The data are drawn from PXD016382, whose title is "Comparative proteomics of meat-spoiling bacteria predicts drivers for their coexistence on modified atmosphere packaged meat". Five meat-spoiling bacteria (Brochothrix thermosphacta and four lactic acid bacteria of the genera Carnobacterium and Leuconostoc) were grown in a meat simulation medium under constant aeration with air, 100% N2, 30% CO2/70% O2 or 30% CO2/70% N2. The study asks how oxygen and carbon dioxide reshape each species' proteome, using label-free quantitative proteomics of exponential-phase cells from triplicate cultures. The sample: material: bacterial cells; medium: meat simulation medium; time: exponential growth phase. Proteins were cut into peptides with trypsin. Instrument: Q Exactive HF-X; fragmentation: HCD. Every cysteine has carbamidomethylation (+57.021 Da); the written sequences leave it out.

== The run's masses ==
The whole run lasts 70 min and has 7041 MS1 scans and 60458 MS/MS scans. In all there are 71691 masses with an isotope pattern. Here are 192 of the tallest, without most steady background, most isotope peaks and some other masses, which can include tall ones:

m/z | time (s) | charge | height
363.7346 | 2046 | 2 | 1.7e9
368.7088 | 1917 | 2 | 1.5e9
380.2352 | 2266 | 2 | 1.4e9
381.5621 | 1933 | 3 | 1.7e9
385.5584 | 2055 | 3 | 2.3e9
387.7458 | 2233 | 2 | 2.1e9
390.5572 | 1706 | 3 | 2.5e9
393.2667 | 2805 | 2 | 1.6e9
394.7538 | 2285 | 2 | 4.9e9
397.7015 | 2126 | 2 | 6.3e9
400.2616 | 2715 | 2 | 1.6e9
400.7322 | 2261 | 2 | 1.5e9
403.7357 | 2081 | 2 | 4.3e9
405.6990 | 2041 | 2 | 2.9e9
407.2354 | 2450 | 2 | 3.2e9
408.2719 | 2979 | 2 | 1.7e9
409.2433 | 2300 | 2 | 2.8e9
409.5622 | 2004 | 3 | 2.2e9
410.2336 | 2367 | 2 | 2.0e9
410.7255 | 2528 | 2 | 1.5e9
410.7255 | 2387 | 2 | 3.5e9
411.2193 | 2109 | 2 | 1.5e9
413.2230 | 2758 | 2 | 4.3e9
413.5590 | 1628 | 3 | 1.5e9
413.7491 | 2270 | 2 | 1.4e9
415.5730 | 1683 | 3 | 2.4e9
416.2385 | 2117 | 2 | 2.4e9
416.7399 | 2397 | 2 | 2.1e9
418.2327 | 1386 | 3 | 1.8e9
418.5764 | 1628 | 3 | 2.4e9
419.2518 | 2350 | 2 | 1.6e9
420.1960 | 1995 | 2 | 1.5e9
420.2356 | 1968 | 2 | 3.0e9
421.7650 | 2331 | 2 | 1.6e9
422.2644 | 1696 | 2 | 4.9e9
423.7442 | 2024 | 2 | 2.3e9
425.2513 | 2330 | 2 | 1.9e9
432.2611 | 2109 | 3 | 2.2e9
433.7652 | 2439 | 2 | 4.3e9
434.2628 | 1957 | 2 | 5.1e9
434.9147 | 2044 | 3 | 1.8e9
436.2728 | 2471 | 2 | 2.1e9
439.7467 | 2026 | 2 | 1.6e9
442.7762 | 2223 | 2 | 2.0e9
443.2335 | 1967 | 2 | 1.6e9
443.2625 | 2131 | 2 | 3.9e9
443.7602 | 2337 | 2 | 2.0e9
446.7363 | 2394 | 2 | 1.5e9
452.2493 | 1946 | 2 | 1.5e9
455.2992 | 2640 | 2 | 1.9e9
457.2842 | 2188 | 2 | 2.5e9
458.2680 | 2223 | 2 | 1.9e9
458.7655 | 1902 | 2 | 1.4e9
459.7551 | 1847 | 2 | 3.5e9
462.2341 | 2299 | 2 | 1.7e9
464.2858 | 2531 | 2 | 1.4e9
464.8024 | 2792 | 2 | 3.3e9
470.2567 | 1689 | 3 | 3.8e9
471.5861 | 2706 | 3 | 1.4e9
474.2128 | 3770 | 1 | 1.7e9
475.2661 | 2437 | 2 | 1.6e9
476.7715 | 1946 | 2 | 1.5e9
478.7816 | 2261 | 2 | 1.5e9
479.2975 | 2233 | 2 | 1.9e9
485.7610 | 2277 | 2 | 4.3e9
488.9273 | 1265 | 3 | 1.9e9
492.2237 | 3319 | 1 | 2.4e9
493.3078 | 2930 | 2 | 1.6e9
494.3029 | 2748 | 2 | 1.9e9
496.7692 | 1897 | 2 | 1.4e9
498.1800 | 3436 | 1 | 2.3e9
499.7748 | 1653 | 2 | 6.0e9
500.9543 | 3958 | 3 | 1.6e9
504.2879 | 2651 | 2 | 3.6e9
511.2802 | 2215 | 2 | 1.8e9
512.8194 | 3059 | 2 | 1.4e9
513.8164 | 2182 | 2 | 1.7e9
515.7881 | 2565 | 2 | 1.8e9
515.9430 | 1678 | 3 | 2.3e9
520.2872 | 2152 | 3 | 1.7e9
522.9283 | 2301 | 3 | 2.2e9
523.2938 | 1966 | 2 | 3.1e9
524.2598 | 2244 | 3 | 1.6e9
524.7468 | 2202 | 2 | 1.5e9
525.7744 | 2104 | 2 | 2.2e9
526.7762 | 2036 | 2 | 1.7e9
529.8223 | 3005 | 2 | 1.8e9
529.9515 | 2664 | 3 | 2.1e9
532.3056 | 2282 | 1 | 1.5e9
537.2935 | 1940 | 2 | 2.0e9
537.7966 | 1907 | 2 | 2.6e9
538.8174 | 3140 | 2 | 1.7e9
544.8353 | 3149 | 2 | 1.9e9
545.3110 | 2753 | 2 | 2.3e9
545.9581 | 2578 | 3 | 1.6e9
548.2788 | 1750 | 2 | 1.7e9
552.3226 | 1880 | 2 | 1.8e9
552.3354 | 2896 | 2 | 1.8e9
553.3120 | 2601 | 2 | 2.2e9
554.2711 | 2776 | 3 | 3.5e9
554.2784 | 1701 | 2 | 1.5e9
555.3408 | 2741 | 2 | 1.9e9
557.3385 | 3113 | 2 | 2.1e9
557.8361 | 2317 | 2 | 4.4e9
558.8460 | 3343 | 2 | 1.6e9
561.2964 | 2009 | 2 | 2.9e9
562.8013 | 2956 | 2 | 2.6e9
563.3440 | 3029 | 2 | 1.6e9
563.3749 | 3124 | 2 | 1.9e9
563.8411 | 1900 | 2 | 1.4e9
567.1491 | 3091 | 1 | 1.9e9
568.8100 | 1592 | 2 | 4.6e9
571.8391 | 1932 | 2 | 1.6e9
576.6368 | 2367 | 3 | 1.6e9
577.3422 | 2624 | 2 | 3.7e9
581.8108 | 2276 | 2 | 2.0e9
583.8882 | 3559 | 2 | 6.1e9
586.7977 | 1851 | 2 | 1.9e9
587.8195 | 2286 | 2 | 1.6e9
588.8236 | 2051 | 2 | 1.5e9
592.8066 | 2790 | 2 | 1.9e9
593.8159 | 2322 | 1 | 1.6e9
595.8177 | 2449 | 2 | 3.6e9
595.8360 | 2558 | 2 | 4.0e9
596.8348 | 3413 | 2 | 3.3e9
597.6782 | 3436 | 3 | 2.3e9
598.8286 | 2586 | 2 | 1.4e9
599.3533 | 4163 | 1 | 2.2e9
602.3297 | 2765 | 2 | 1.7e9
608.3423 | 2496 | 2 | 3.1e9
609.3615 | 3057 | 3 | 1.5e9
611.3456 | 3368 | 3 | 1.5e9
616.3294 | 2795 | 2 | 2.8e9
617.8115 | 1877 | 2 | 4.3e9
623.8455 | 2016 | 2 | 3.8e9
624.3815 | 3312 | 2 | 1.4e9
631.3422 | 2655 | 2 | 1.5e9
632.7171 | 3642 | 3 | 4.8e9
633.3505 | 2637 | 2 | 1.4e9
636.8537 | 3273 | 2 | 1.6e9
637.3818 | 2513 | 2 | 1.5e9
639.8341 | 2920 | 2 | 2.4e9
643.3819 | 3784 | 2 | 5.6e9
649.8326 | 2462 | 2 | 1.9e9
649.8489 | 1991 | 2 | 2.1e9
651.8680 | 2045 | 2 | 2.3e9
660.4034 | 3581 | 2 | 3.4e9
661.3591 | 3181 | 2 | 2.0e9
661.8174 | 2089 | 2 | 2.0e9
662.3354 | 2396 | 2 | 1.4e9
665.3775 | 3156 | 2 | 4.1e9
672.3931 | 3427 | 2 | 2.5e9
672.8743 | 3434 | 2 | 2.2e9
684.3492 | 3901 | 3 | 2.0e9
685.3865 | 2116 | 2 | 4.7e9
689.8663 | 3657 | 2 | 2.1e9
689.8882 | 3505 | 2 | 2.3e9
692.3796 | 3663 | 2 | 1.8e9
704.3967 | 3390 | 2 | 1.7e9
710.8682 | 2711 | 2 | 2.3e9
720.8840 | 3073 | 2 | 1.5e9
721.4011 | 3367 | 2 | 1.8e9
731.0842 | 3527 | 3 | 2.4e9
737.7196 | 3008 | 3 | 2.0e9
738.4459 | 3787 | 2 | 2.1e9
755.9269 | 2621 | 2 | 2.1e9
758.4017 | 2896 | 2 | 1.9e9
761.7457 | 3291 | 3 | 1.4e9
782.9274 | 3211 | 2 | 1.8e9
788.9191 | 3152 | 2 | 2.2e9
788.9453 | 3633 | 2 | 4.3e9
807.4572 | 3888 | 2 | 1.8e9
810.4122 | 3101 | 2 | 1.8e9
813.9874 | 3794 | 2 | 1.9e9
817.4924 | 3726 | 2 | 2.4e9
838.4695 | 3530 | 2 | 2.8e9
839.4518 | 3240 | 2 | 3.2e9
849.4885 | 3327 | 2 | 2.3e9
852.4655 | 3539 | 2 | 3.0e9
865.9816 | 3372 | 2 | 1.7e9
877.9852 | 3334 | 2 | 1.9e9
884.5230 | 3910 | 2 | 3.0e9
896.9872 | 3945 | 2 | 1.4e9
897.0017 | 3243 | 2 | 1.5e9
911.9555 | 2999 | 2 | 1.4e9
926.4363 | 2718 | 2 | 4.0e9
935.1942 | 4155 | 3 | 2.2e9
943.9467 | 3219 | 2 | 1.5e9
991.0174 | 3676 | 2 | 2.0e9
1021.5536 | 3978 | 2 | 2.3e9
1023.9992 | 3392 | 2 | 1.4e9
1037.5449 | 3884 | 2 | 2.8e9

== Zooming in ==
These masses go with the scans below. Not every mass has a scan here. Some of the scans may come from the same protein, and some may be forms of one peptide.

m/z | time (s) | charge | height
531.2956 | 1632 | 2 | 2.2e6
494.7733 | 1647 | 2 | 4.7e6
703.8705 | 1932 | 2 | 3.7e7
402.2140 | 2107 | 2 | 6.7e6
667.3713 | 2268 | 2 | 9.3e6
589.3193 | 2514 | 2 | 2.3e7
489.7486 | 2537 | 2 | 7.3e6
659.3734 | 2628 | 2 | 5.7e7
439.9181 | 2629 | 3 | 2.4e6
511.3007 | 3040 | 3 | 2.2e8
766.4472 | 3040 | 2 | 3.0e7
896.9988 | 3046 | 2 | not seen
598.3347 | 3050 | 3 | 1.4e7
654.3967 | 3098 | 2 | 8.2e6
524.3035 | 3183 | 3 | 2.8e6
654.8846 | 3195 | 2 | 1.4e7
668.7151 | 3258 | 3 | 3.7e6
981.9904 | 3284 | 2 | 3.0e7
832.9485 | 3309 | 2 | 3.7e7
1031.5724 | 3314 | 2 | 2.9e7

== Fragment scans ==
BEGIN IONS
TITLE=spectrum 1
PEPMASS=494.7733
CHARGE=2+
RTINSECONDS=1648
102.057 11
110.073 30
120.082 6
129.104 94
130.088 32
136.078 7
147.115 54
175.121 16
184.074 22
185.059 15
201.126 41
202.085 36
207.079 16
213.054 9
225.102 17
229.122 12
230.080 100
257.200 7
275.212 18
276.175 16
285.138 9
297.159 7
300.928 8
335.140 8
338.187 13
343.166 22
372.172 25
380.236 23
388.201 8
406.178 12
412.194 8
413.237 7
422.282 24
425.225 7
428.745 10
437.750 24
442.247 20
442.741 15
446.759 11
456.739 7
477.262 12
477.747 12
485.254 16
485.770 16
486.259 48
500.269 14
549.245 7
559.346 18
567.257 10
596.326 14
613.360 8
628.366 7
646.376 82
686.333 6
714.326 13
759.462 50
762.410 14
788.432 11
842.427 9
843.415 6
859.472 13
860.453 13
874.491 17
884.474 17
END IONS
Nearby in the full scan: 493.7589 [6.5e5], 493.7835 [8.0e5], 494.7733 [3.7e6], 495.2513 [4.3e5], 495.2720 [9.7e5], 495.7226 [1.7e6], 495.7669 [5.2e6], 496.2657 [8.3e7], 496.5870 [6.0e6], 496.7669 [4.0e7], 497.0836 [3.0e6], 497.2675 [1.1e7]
Assignment: LDHSNFKK
Confidence: 0.95
Also possible: n/a
Peak identities: 147.115 y1+, 275.212 y2+, 422.282 y3+, 229.122 b2+, 567.257 b5+, 714.326 b6+, 842.427 b7+, 129.104 y1-H2O+, 130.088 y1-NH3+, 257.200 y2-H2O+, 549.245 b5-H2O+, 201.126 a2+, 338.187 a3+, 686.333 a6+, 485.770 precursor-H2O++, 486.259 precursor-NH3++, 110.073 immonium H, 120.082 immonium F

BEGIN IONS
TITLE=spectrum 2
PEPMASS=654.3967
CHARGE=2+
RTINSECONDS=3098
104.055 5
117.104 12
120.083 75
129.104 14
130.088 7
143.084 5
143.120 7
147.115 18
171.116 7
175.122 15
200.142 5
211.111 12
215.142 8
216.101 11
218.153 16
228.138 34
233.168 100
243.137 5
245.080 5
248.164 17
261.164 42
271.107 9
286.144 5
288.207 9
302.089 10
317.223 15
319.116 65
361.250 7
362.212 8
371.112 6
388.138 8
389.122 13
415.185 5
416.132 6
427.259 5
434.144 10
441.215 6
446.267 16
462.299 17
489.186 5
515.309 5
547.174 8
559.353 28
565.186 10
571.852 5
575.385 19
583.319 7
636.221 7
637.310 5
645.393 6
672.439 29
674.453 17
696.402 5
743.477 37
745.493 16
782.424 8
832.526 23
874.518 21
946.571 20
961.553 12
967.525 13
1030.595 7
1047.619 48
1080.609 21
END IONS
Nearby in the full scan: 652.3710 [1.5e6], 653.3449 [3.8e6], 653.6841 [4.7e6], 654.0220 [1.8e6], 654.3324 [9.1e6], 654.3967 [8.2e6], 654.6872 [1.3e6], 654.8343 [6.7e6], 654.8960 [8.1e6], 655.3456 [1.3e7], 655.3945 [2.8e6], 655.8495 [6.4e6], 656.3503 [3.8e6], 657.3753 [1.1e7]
Assignment: FLTNSAVLTITK
Confidence: 0.90
Also possible: n/a
Peak identities: 147.115 y1+, 248.164 y2+, 361.250 y3+, 462.299 y4+, 575.385 y5+, 674.453 y6+, 745.493 y7+, 832.526 y8+, 946.571 y9+, 1047.619 y10+, 261.164 b2+, 362.212 b3+, 129.104 y1-H2O+, 130.088 y1-NH3+, 1030.595 y10-NH3+, 515.309 y10-H2O++, 571.852 y11-H2O++, 233.168 a2+, 143.120 int(AV-CO), 171.116 int(AV), 215.142 int(LT), 216.101 int(TN), 120.083 immonium F

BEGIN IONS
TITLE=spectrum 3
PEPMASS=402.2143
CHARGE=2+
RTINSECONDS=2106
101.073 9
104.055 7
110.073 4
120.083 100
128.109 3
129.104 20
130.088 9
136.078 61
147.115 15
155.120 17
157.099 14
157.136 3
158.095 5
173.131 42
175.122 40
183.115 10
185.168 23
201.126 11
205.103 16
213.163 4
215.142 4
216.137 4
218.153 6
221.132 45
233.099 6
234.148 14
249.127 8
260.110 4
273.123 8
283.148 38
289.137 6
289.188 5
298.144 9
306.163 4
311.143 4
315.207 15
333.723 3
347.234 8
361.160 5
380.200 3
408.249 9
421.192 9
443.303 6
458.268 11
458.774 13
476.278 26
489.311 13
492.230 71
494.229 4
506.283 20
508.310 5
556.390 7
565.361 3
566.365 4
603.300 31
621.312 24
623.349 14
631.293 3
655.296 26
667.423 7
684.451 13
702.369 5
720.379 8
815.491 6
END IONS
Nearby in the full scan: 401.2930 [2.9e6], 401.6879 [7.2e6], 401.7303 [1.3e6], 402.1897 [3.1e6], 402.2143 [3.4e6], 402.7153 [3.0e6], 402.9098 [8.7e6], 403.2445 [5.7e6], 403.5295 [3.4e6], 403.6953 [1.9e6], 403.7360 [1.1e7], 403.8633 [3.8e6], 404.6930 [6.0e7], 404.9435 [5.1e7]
Assignment: TMHSISK
Confidence: 0.90
Also possible: n/a
Peak identities: 147.115 y1+, 234.148 y2+, 347.234 y3+, 702.369 y6+, 233.099 b2+, 129.104 y1-H2O+, 130.088 y1-NH3+, 216.137 y2-H2O+, 205.103 a2+, 104.055 immonium M, 110.073 immonium H

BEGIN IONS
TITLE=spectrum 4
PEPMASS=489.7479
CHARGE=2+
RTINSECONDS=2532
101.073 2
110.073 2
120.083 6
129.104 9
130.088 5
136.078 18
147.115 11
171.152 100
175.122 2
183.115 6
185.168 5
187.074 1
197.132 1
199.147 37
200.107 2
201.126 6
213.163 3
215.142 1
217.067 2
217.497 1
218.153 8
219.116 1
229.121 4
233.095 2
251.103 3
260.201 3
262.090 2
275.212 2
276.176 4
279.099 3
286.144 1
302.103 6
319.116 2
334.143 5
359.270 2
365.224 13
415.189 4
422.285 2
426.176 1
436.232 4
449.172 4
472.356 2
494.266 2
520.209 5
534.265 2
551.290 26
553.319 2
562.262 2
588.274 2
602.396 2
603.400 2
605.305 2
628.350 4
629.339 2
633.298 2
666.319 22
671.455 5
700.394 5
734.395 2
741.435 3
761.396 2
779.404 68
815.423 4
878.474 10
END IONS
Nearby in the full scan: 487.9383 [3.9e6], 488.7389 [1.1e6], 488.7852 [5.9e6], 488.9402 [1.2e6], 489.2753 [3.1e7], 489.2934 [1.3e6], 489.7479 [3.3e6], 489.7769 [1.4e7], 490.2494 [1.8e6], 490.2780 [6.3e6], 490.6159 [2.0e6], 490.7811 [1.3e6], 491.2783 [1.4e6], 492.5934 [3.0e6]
Assignment: YDFMFKK
Confidence: 0.90
Also possible: n/a
Peak identities: 147.115 y1+, 275.212 y2+, 422.285 y3+, 553.319 y4+, 700.394 y5+, 815.423 y6+, 279.099 b2+, 426.176 b3+, 129.104 y1-H2O+, 130.088 y1-NH3+, 251.103 a2+, 120.083 immonium F, 136.078 immonium Y

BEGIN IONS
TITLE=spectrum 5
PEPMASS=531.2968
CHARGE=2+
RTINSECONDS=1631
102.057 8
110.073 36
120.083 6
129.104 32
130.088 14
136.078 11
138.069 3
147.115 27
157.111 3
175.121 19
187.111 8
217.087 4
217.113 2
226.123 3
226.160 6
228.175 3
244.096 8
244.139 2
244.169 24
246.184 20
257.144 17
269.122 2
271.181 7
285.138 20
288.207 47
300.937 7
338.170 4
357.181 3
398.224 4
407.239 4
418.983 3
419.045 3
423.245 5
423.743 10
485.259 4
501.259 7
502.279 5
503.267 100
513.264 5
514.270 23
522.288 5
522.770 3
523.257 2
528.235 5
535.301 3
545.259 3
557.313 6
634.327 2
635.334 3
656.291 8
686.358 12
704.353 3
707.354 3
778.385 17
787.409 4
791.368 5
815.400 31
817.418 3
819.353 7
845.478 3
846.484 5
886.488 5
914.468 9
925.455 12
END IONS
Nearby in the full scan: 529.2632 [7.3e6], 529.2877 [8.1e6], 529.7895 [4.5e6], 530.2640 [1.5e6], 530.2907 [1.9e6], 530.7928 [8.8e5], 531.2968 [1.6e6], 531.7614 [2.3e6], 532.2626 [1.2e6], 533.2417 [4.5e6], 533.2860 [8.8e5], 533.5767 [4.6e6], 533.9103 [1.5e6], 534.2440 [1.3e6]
Assignment: RESAIEEVK with an M+1 precursor
Confidence: 0.98
Also possible: n/a
Peak identities: 147.115 y1+, 246.184 y2+, 557.313 b5+, 686.358 b6+, 815.400 b7+, 914.468 b8+, 129.104 y1-H2O+, 130.088 y1-NH3+, 228.175 y2-H2O+, 787.409 a7+, 102.057 immonium E

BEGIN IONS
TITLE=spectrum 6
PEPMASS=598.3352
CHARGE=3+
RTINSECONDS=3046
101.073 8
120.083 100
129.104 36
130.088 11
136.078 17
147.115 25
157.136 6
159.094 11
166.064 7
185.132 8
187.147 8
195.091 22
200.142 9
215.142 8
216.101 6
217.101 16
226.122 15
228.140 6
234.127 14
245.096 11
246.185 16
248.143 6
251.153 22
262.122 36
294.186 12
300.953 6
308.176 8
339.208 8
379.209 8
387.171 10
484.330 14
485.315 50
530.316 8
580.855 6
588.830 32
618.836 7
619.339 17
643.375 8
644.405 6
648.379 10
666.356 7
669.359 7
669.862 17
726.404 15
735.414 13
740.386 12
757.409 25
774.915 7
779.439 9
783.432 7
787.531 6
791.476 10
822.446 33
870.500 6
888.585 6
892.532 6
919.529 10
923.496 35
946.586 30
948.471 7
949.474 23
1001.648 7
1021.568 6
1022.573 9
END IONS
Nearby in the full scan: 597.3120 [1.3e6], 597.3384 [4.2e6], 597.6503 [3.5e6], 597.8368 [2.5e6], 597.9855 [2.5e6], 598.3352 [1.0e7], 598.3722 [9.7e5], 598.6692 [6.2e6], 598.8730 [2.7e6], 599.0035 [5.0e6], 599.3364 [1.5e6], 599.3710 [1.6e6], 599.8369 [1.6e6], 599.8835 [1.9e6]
Assignment: KTLWNNLTSSYPQLK
Confidence: 0.99
Also possible: n/a
Peak identities: 147.115 y1+, 485.315 y4+, 648.379 y5+, 735.414 y6+, 822.446 y7+, 923.496 y8+, 757.409 b6+, 379.209 b6++, 870.500 b7+, 129.104 y1-H2O+, 130.088 y1-NH3+, 740.386 b6-NH3+, 339.208 int(PQL), 101.073 immonium Q, 136.078 immonium Y, 159.094 immonium W

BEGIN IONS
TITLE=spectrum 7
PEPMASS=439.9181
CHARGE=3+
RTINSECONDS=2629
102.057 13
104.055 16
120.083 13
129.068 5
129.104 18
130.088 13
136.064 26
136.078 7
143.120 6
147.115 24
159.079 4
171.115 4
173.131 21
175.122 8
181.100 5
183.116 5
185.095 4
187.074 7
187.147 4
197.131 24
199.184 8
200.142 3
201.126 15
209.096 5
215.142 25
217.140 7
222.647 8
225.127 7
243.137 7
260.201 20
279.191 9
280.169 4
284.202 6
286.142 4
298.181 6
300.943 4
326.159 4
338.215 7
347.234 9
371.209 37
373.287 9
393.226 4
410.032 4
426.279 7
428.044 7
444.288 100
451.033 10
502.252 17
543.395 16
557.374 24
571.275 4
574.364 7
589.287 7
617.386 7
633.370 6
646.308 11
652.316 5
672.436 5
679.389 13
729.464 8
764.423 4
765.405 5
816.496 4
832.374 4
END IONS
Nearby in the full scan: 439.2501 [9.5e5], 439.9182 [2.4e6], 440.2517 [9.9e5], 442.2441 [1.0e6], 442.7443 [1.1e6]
Assignment: RVDMSGEGIILK
Confidence: 0.99
Also possible: n/a
Peak identities: 147.115 y1+, 260.201 y2+, 373.287 y3+, 187.147 y3++, 543.395 y5+, 672.436 y6+, 729.464 y7+, 816.496 y8+, 371.209 b3+, 502.252 b4+, 589.287 b5+, 646.308 b6+, 832.374 b8+, 129.104 y1-H2O+, 130.088 y1-NH3+, 120.083 b2-NH3++, 571.275 b5-H2O+, 286.142 b5-H2O++, 284.202 int(GII), 102.057 immonium E, 104.055 immonium M

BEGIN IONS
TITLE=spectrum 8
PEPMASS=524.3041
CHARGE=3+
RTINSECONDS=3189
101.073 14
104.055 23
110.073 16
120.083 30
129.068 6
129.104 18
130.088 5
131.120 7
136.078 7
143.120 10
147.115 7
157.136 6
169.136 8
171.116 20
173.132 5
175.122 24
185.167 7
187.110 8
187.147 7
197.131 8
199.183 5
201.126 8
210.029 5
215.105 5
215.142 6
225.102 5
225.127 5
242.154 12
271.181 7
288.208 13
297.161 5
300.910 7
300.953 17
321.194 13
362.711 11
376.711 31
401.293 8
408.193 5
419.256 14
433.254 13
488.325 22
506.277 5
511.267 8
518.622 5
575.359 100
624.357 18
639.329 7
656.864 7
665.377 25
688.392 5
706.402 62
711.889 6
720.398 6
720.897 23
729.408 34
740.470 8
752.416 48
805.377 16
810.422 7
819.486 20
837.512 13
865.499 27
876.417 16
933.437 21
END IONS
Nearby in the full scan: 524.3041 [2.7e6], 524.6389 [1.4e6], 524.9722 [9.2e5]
Assignment: IQRPEQLMSSLLR
Confidence: 0.99
Also possible: n/a
Peak identities: 175.122 y1+, 288.208 y2+, 401.293 y3+, 488.325 y4+, 575.359 y5+, 706.402 y6+, 819.486 y7+, 665.377 y11++, 729.408 y12++, 242.154 b2+, 624.357 b5+, 752.416 b6+, 376.711 b6++, 865.499 b7+, 433.254 b7++, 271.181 y2-NH3+, 688.392 y6-H2O+, 656.864 y11-NH3++, 720.398 y12-H2O++, 720.897 y12-NH3++, 225.127 b2-NH3+, 837.512 a7+, 173.132 int(SL-CO), 201.126 int(SL), 511.267 int(QRPE), 101.073 immonium Q, 104.055 immonium M

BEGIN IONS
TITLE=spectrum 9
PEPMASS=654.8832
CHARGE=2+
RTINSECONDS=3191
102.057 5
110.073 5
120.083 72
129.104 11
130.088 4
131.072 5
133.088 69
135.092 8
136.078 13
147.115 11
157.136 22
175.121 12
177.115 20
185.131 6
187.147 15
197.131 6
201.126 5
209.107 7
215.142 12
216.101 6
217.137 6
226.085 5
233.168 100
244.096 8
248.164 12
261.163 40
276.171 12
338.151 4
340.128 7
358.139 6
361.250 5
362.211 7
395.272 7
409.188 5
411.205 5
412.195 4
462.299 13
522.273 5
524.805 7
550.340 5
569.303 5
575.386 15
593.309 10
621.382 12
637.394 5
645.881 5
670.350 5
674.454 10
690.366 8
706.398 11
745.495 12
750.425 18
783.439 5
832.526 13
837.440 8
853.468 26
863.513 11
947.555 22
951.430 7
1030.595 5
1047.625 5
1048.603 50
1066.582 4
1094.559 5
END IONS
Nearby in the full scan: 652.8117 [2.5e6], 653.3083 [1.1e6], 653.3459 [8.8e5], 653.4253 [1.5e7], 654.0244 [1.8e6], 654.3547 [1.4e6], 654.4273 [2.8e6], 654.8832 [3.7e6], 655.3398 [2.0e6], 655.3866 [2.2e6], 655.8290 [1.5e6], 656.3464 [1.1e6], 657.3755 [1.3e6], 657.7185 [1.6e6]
Compared with scan 2, the neutral mass is about 0.97 Da heavier. Recurring here: scan 2's y1+, y2+, y3+, y4+, y5+, y6+, y7+ and y8+. Moved by the same mass: scan 2's y9+ to 947.555, y10+ to 1048.603.
Assignment: FLTN[Deamidated]SAVLTITK
Confidence: 0.99
Also possible: n/a
Peak identities: 147.115 y1+, 248.164 y2+, 361.250 y3+, 462.299 y4+, 575.386 y5+, 674.454 y6+, 745.495 y7+, 832.526 y8+, 947.555 y9+, 1048.603 y10+, 524.805 y10++, 261.163 b2+, 362.211 b3+, 129.104 y1-H2O+, 130.088 y1-NH3+, 1030.595 y10-H2O+, 233.168 a2+, 645.881 precursor-H2O++, 187.147 int(LT-CO), 197.131 int(LT-H2O), 215.142 int(LT), 120.083 immonium F

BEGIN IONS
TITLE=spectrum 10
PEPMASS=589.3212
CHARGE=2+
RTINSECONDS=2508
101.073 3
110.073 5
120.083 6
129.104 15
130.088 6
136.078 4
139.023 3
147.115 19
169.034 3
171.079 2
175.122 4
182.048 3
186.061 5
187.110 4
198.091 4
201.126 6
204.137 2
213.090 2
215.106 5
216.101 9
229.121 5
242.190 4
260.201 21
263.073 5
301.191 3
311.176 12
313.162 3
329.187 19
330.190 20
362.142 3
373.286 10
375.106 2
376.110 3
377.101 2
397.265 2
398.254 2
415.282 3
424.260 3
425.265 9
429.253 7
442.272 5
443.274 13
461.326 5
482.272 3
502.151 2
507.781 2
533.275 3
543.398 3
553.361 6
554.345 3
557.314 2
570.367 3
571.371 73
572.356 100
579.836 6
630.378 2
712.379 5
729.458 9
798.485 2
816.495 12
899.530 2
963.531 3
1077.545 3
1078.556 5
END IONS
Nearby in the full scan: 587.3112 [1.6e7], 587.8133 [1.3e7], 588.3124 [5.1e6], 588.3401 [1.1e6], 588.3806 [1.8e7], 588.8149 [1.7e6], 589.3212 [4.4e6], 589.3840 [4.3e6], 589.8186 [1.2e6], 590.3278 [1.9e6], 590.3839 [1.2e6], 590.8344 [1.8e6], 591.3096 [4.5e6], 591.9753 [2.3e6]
Relative to scan 7, the neutral mass is about 140.10 Da lighter. Recurring here: that scan's y1+, y2+, y3+, y5+, y7+ and y8+. Moved by the same mass: scan 7's b4+ to 362.142 (b3+ here).
Assignment: VDM[Oxidation]SGEGIILK
Confidence: 0.99
Also possible: n/a
Peak identities: 147.115 y1+, 260.201 y2+, 373.286 y3+, 543.398 y5+, 729.458 y7+, 816.495 y8+, 963.531 y9+, 482.272 y9++, 1078.556 y10+, 215.106 b2+, 362.142 b3+, 129.104 y1-H2O+, 130.088 y1-NH3+, 242.190 y2-H2O+, 798.485 y8-H2O+, 899.530 y9-CH4SO+, 187.110 a2+

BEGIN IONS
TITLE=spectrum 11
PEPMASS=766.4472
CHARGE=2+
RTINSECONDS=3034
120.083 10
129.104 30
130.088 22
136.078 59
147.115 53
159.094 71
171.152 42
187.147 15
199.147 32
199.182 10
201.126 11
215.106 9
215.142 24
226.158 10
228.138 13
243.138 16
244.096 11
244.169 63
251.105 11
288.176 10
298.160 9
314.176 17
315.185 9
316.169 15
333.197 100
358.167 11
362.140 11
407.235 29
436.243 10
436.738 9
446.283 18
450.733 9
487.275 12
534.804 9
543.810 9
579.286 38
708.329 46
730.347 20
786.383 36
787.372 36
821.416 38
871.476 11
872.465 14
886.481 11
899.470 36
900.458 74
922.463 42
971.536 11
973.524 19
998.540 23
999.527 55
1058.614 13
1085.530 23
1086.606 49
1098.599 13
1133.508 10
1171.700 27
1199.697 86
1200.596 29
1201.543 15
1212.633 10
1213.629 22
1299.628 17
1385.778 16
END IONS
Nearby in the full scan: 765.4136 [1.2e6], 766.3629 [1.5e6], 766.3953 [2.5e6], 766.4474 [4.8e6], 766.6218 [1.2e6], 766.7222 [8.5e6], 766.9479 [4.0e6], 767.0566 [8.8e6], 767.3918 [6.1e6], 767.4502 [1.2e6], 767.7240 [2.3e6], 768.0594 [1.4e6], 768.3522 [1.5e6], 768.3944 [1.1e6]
Assignment: VQLRPYESIIWK
Confidence: 0.99
Also possible: n/a
Peak identities: 147.115 y1+, 333.197 y2+, 446.283 y3+, 228.138 b2+, 973.524 b8+, 1086.606 b9+, 543.810 b9++, 1199.697 b10+, 1385.778 b11+, 129.104 y1-H2O+, 130.088 y1-NH3+, 315.185 y2-H2O+, 316.169 y2-NH3+, 534.804 b9-H2O++, 1058.614 a9+, 1171.700 a10+, 136.078 immonium Y, 159.094 immonium W

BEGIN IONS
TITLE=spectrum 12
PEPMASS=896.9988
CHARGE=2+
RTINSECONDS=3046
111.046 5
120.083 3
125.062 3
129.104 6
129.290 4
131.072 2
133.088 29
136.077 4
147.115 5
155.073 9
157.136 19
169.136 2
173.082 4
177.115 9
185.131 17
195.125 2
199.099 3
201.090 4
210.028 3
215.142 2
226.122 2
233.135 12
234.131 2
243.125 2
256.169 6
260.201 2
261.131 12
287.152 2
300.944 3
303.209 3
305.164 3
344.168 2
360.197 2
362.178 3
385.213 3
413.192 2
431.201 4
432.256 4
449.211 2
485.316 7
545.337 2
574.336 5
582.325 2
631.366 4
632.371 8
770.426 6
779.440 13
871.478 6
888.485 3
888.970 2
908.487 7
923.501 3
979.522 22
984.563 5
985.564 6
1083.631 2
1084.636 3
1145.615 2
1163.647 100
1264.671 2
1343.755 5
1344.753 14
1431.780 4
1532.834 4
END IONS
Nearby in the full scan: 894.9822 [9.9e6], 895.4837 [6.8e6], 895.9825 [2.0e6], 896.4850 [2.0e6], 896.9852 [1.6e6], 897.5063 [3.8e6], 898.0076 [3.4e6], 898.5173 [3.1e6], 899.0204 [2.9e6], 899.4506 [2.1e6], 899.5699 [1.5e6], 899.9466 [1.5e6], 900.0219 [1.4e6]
The same neutral mass as scan 6, in a different charge state and at about the same time. Recurring here: scan 6's y1+, y4+ and y8+.
Assignment: KTLWNNLTSSYPQLK
Confidence: 0.90
Also possible: n/a
Peak identities: 147.115 y1+, 260.201 y2+, 485.316 y4+, 923.501 y8+, 1264.671 y11+, 1145.615 b10+, 129.104 y1-H2O+, 888.485 precursor-NH3++, 136.077 immonium Y

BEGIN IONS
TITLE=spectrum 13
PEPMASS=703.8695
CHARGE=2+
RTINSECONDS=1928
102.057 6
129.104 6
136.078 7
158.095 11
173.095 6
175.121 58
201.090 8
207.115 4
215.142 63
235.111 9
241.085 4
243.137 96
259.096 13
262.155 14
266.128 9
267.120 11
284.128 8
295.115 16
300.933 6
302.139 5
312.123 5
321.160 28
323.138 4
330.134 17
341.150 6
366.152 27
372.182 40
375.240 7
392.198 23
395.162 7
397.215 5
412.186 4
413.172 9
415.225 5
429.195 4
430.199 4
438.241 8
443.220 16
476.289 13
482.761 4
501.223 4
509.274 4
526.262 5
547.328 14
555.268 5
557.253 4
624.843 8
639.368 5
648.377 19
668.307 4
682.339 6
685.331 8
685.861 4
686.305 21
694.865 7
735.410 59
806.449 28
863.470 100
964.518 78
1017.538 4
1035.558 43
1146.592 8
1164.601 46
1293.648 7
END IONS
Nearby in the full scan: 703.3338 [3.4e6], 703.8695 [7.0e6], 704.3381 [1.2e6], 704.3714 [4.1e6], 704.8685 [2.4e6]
Assignment: IEEATGASTATISR
Confidence: 0.99
Also possible: n/a
Peak identities: 175.121 y1+, 262.155 y2+, 375.240 y3+, 476.289 y4+, 547.328 y5+, 648.377 y6+, 735.410 y7+, 806.449 y8+, 863.470 y9+, 964.518 y10+, 482.761 y10++, 1035.558 y11+, 1164.601 y12+, 1293.648 y13+, 243.137 b2+, 372.182 b3+, 443.220 b4+, 158.095 y1-NH3+, 1017.538 y11-H2O+, 509.274 y11-H2O++, 1146.592 y12-H2O+, 526.262 b5-H2O+, 215.142 a2+, 415.225 a4+, 694.865 precursor-H2O++, 173.095 int(AT), 201.090 int(EA), 241.085 int(EE-H2O), 259.096 int(EE), 284.128 int(EAT-H2O), 302.139 int(EAT), 312.123 int(EEA-H2O), 330.134 int(EEA), 102.057 immonium E

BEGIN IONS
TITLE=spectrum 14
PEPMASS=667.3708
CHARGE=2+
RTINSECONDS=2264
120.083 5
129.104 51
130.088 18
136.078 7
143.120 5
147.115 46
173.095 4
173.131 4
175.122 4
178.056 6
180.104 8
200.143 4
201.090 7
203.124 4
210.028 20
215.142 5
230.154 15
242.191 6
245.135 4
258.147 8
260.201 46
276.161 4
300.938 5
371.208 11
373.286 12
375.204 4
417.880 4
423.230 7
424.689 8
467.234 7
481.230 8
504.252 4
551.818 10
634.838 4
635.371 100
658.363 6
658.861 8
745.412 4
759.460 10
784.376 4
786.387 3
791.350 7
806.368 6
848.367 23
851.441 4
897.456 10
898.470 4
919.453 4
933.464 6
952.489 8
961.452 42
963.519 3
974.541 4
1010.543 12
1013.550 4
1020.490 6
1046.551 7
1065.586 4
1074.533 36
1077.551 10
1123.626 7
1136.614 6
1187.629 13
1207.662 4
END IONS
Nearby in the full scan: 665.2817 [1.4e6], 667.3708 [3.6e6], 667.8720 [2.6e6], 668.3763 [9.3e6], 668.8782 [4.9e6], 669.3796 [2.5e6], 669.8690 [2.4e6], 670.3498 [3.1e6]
Compared with scan 7, this peptide measures about 15.99 Da heavier. Shared peaks include that scan's b3+, y1+, y2+ and y3+. Moved by the same mass: scan 7's b8+ to 848.367.
Assignment: RVDM[Oxidation]SGEGIILK
Confidence: 0.99
Also possible: n/a
Peak identities: 147.115 y1+, 260.201 y2+, 373.286 y3+, 963.519 y9+, 371.208 b3+, 791.350 b7+, 848.367 b8+, 424.689 b8++, 961.452 b9+, 481.230 b9++, 1074.533 b10+, 1187.629 b11+, 129.104 y1-H2O+, 130.088 y1-NH3+, 242.191 y2-H2O+, 897.456 b9-CH4SO+, 1010.543 b10-CH4SO+, 1123.626 b11-CH4SO+, 933.464 a9+, 1046.551 a10+, 635.371 precursor-CH4SO++, 658.363 precursor-H2O++, 658.861 precursor-NH3++

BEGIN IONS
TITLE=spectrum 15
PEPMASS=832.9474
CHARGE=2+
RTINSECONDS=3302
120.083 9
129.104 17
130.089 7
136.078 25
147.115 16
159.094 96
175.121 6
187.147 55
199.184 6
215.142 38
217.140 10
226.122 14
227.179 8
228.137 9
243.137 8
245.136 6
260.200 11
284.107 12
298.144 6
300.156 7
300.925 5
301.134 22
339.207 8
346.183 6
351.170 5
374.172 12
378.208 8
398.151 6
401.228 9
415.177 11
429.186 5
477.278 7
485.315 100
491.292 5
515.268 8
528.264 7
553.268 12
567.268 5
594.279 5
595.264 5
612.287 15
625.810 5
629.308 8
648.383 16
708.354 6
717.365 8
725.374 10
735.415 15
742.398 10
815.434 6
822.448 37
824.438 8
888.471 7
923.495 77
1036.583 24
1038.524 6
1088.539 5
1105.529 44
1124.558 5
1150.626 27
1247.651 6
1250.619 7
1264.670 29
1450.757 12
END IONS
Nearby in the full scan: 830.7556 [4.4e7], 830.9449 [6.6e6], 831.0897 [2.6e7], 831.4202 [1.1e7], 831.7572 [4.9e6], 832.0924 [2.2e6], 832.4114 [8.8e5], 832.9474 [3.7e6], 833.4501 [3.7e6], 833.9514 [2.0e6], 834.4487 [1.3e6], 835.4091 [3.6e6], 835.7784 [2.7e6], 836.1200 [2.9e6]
Against scan 12, the neutral mass is about 128.10 Da lighter. The peaks in common include scan 12's y1+, y2+, y4+, y8+ and y11+.
Assignment: TLWNNLTSSYPQLK
Confidence: 0.99
Also possible: n/a
Peak identities: 147.115 y1+, 260.200 y2+, 485.315 y4+, 648.383 y5+, 735.415 y6+, 822.448 y7+, 923.495 y8+, 1036.583 y9+, 1150.626 y10+, 1264.670 y11+, 1450.757 y12+, 215.142 b2+, 401.228 b3+, 515.268 b4+, 629.308 b5+, 742.398 b6+, 129.104 y1-H2O+, 130.089 y1-NH3+, 1247.651 y11-NH3+, 717.365 y12-NH3++, 612.287 b5-NH3+, 725.374 b6-NH3+, 187.147 a2+, 824.438 precursor-NH3++, 226.122 int(PQ), 228.137 int(NL), 301.134 int(WN), 339.207 int(PQL), 415.177 int(WNN), 528.264 int(LWNN), 136.078 immonium Y, 159.094 immonium W

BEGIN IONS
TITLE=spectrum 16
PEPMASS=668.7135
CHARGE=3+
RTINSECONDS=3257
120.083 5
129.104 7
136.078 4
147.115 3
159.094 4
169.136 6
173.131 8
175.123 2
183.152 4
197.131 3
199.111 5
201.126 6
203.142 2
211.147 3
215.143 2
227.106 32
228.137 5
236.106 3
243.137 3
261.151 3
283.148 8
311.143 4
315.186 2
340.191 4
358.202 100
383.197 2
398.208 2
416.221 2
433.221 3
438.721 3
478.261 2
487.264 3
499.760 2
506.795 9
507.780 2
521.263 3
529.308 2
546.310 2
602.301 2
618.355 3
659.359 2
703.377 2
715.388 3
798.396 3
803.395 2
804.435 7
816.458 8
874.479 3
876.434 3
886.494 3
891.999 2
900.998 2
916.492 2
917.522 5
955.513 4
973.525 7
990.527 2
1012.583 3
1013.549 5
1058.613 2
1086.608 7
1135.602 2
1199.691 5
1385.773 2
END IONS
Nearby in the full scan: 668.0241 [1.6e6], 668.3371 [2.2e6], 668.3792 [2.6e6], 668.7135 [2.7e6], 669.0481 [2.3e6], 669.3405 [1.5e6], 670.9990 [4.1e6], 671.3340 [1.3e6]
Assignment: VQLRPYESIIWKGETLA with an M+1 precursor
Confidence: 0.99
Also possible: n/a
Peak identities: 203.142 y2+, 618.355 y6+, 804.435 y7+, 917.522 y8+, 228.137 b2+, 886.494 b7+, 973.525 b8+, 487.264 b8++, 1086.608 b9+, 1199.691 b10+, 1385.773 b11+, 900.998 b15++, 1012.583 y9-H2O+, 506.795 y9-H2O++, 955.513 b8-H2O+, 478.261 b8-H2O++, 891.999 b15-H2O++, 1058.613 a9+, 416.221 int(KGET), 703.377 int(PYESII), 136.078 immonium Y, 159.094 immonium W

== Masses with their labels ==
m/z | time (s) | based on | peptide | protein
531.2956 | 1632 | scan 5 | RESAIEEVK with an M+1 precursor | DUF2187 domain-containing protein (A0A1D2K490)
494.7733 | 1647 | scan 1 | LDHSNFKK | NUDIX hydrolase (A0A1D2K2P5)
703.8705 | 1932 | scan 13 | IEEATGASTATISR | yerC
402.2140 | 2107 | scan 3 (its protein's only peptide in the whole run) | TMHSISK | Deoxyribonucleoside regulator (A0A2X0Q4M9) (rests on one peptide)
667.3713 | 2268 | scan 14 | RVDM[Oxidation]SGEGIILK | DUF2187 domain-containing protein (A0A1D2K490)
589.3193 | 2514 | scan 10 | VDM[Oxidation]SGEGIILK | DUF2187 domain-containing protein (A0A1D2K490)
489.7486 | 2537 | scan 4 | YDFMFKK | rsmA
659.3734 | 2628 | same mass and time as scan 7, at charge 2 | RVDMSGEGIILK | DUF2187 domain-containing protein (A0A1D2K490)
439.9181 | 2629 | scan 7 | RVDMSGEGIILK | DUF2187 domain-containing protein (A0A1D2K490)
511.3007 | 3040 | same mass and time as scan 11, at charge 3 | VQLRPYESIIWK | treC
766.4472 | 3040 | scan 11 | VQLRPYESIIWK | treC
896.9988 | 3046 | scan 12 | KTLWNNLTSSYPQLK | rsmA
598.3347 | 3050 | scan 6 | KTLWNNLTSSYPQLK | rsmA
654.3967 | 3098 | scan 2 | FLTNSAVLTITK | DUF2187 domain-containing protein (A0A1D2K490)
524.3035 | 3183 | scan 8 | IQRPEQLMSSLLR | iolD
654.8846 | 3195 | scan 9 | FLTN[Deamidated]SAVLTITK | DUF2187 domain-containing protein (A0A1D2K490)
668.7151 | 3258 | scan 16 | VQLRPYESIIWKGETLA with an M+1 precursor | treC
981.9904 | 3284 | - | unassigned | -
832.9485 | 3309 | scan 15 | TLWNNLTSSYPQLK | rsmA
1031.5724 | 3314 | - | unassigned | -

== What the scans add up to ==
- Scans 2, 5, 7, 9, 10 and 14: 4 peptides of DUF2187 domain-containing protein (BTBSAS_40124, A0A1D2K490). These scans cover residues 21-53 of its 70 residues.
- Scans 4, 6, 12 and 15: 3 peptides of Ribosomal RNA small subunit methyltransferase A (rsmA, A0A1D2KGN7). These scans cover residues 20-26 and 238-252 of its 297 residues.
- Scans 11 and 16: 2 peptides of Alpha,alpha-phosphotrehalase (treC, A0A1D2LT62). These scans cover residues 540-556 of its 556 residues.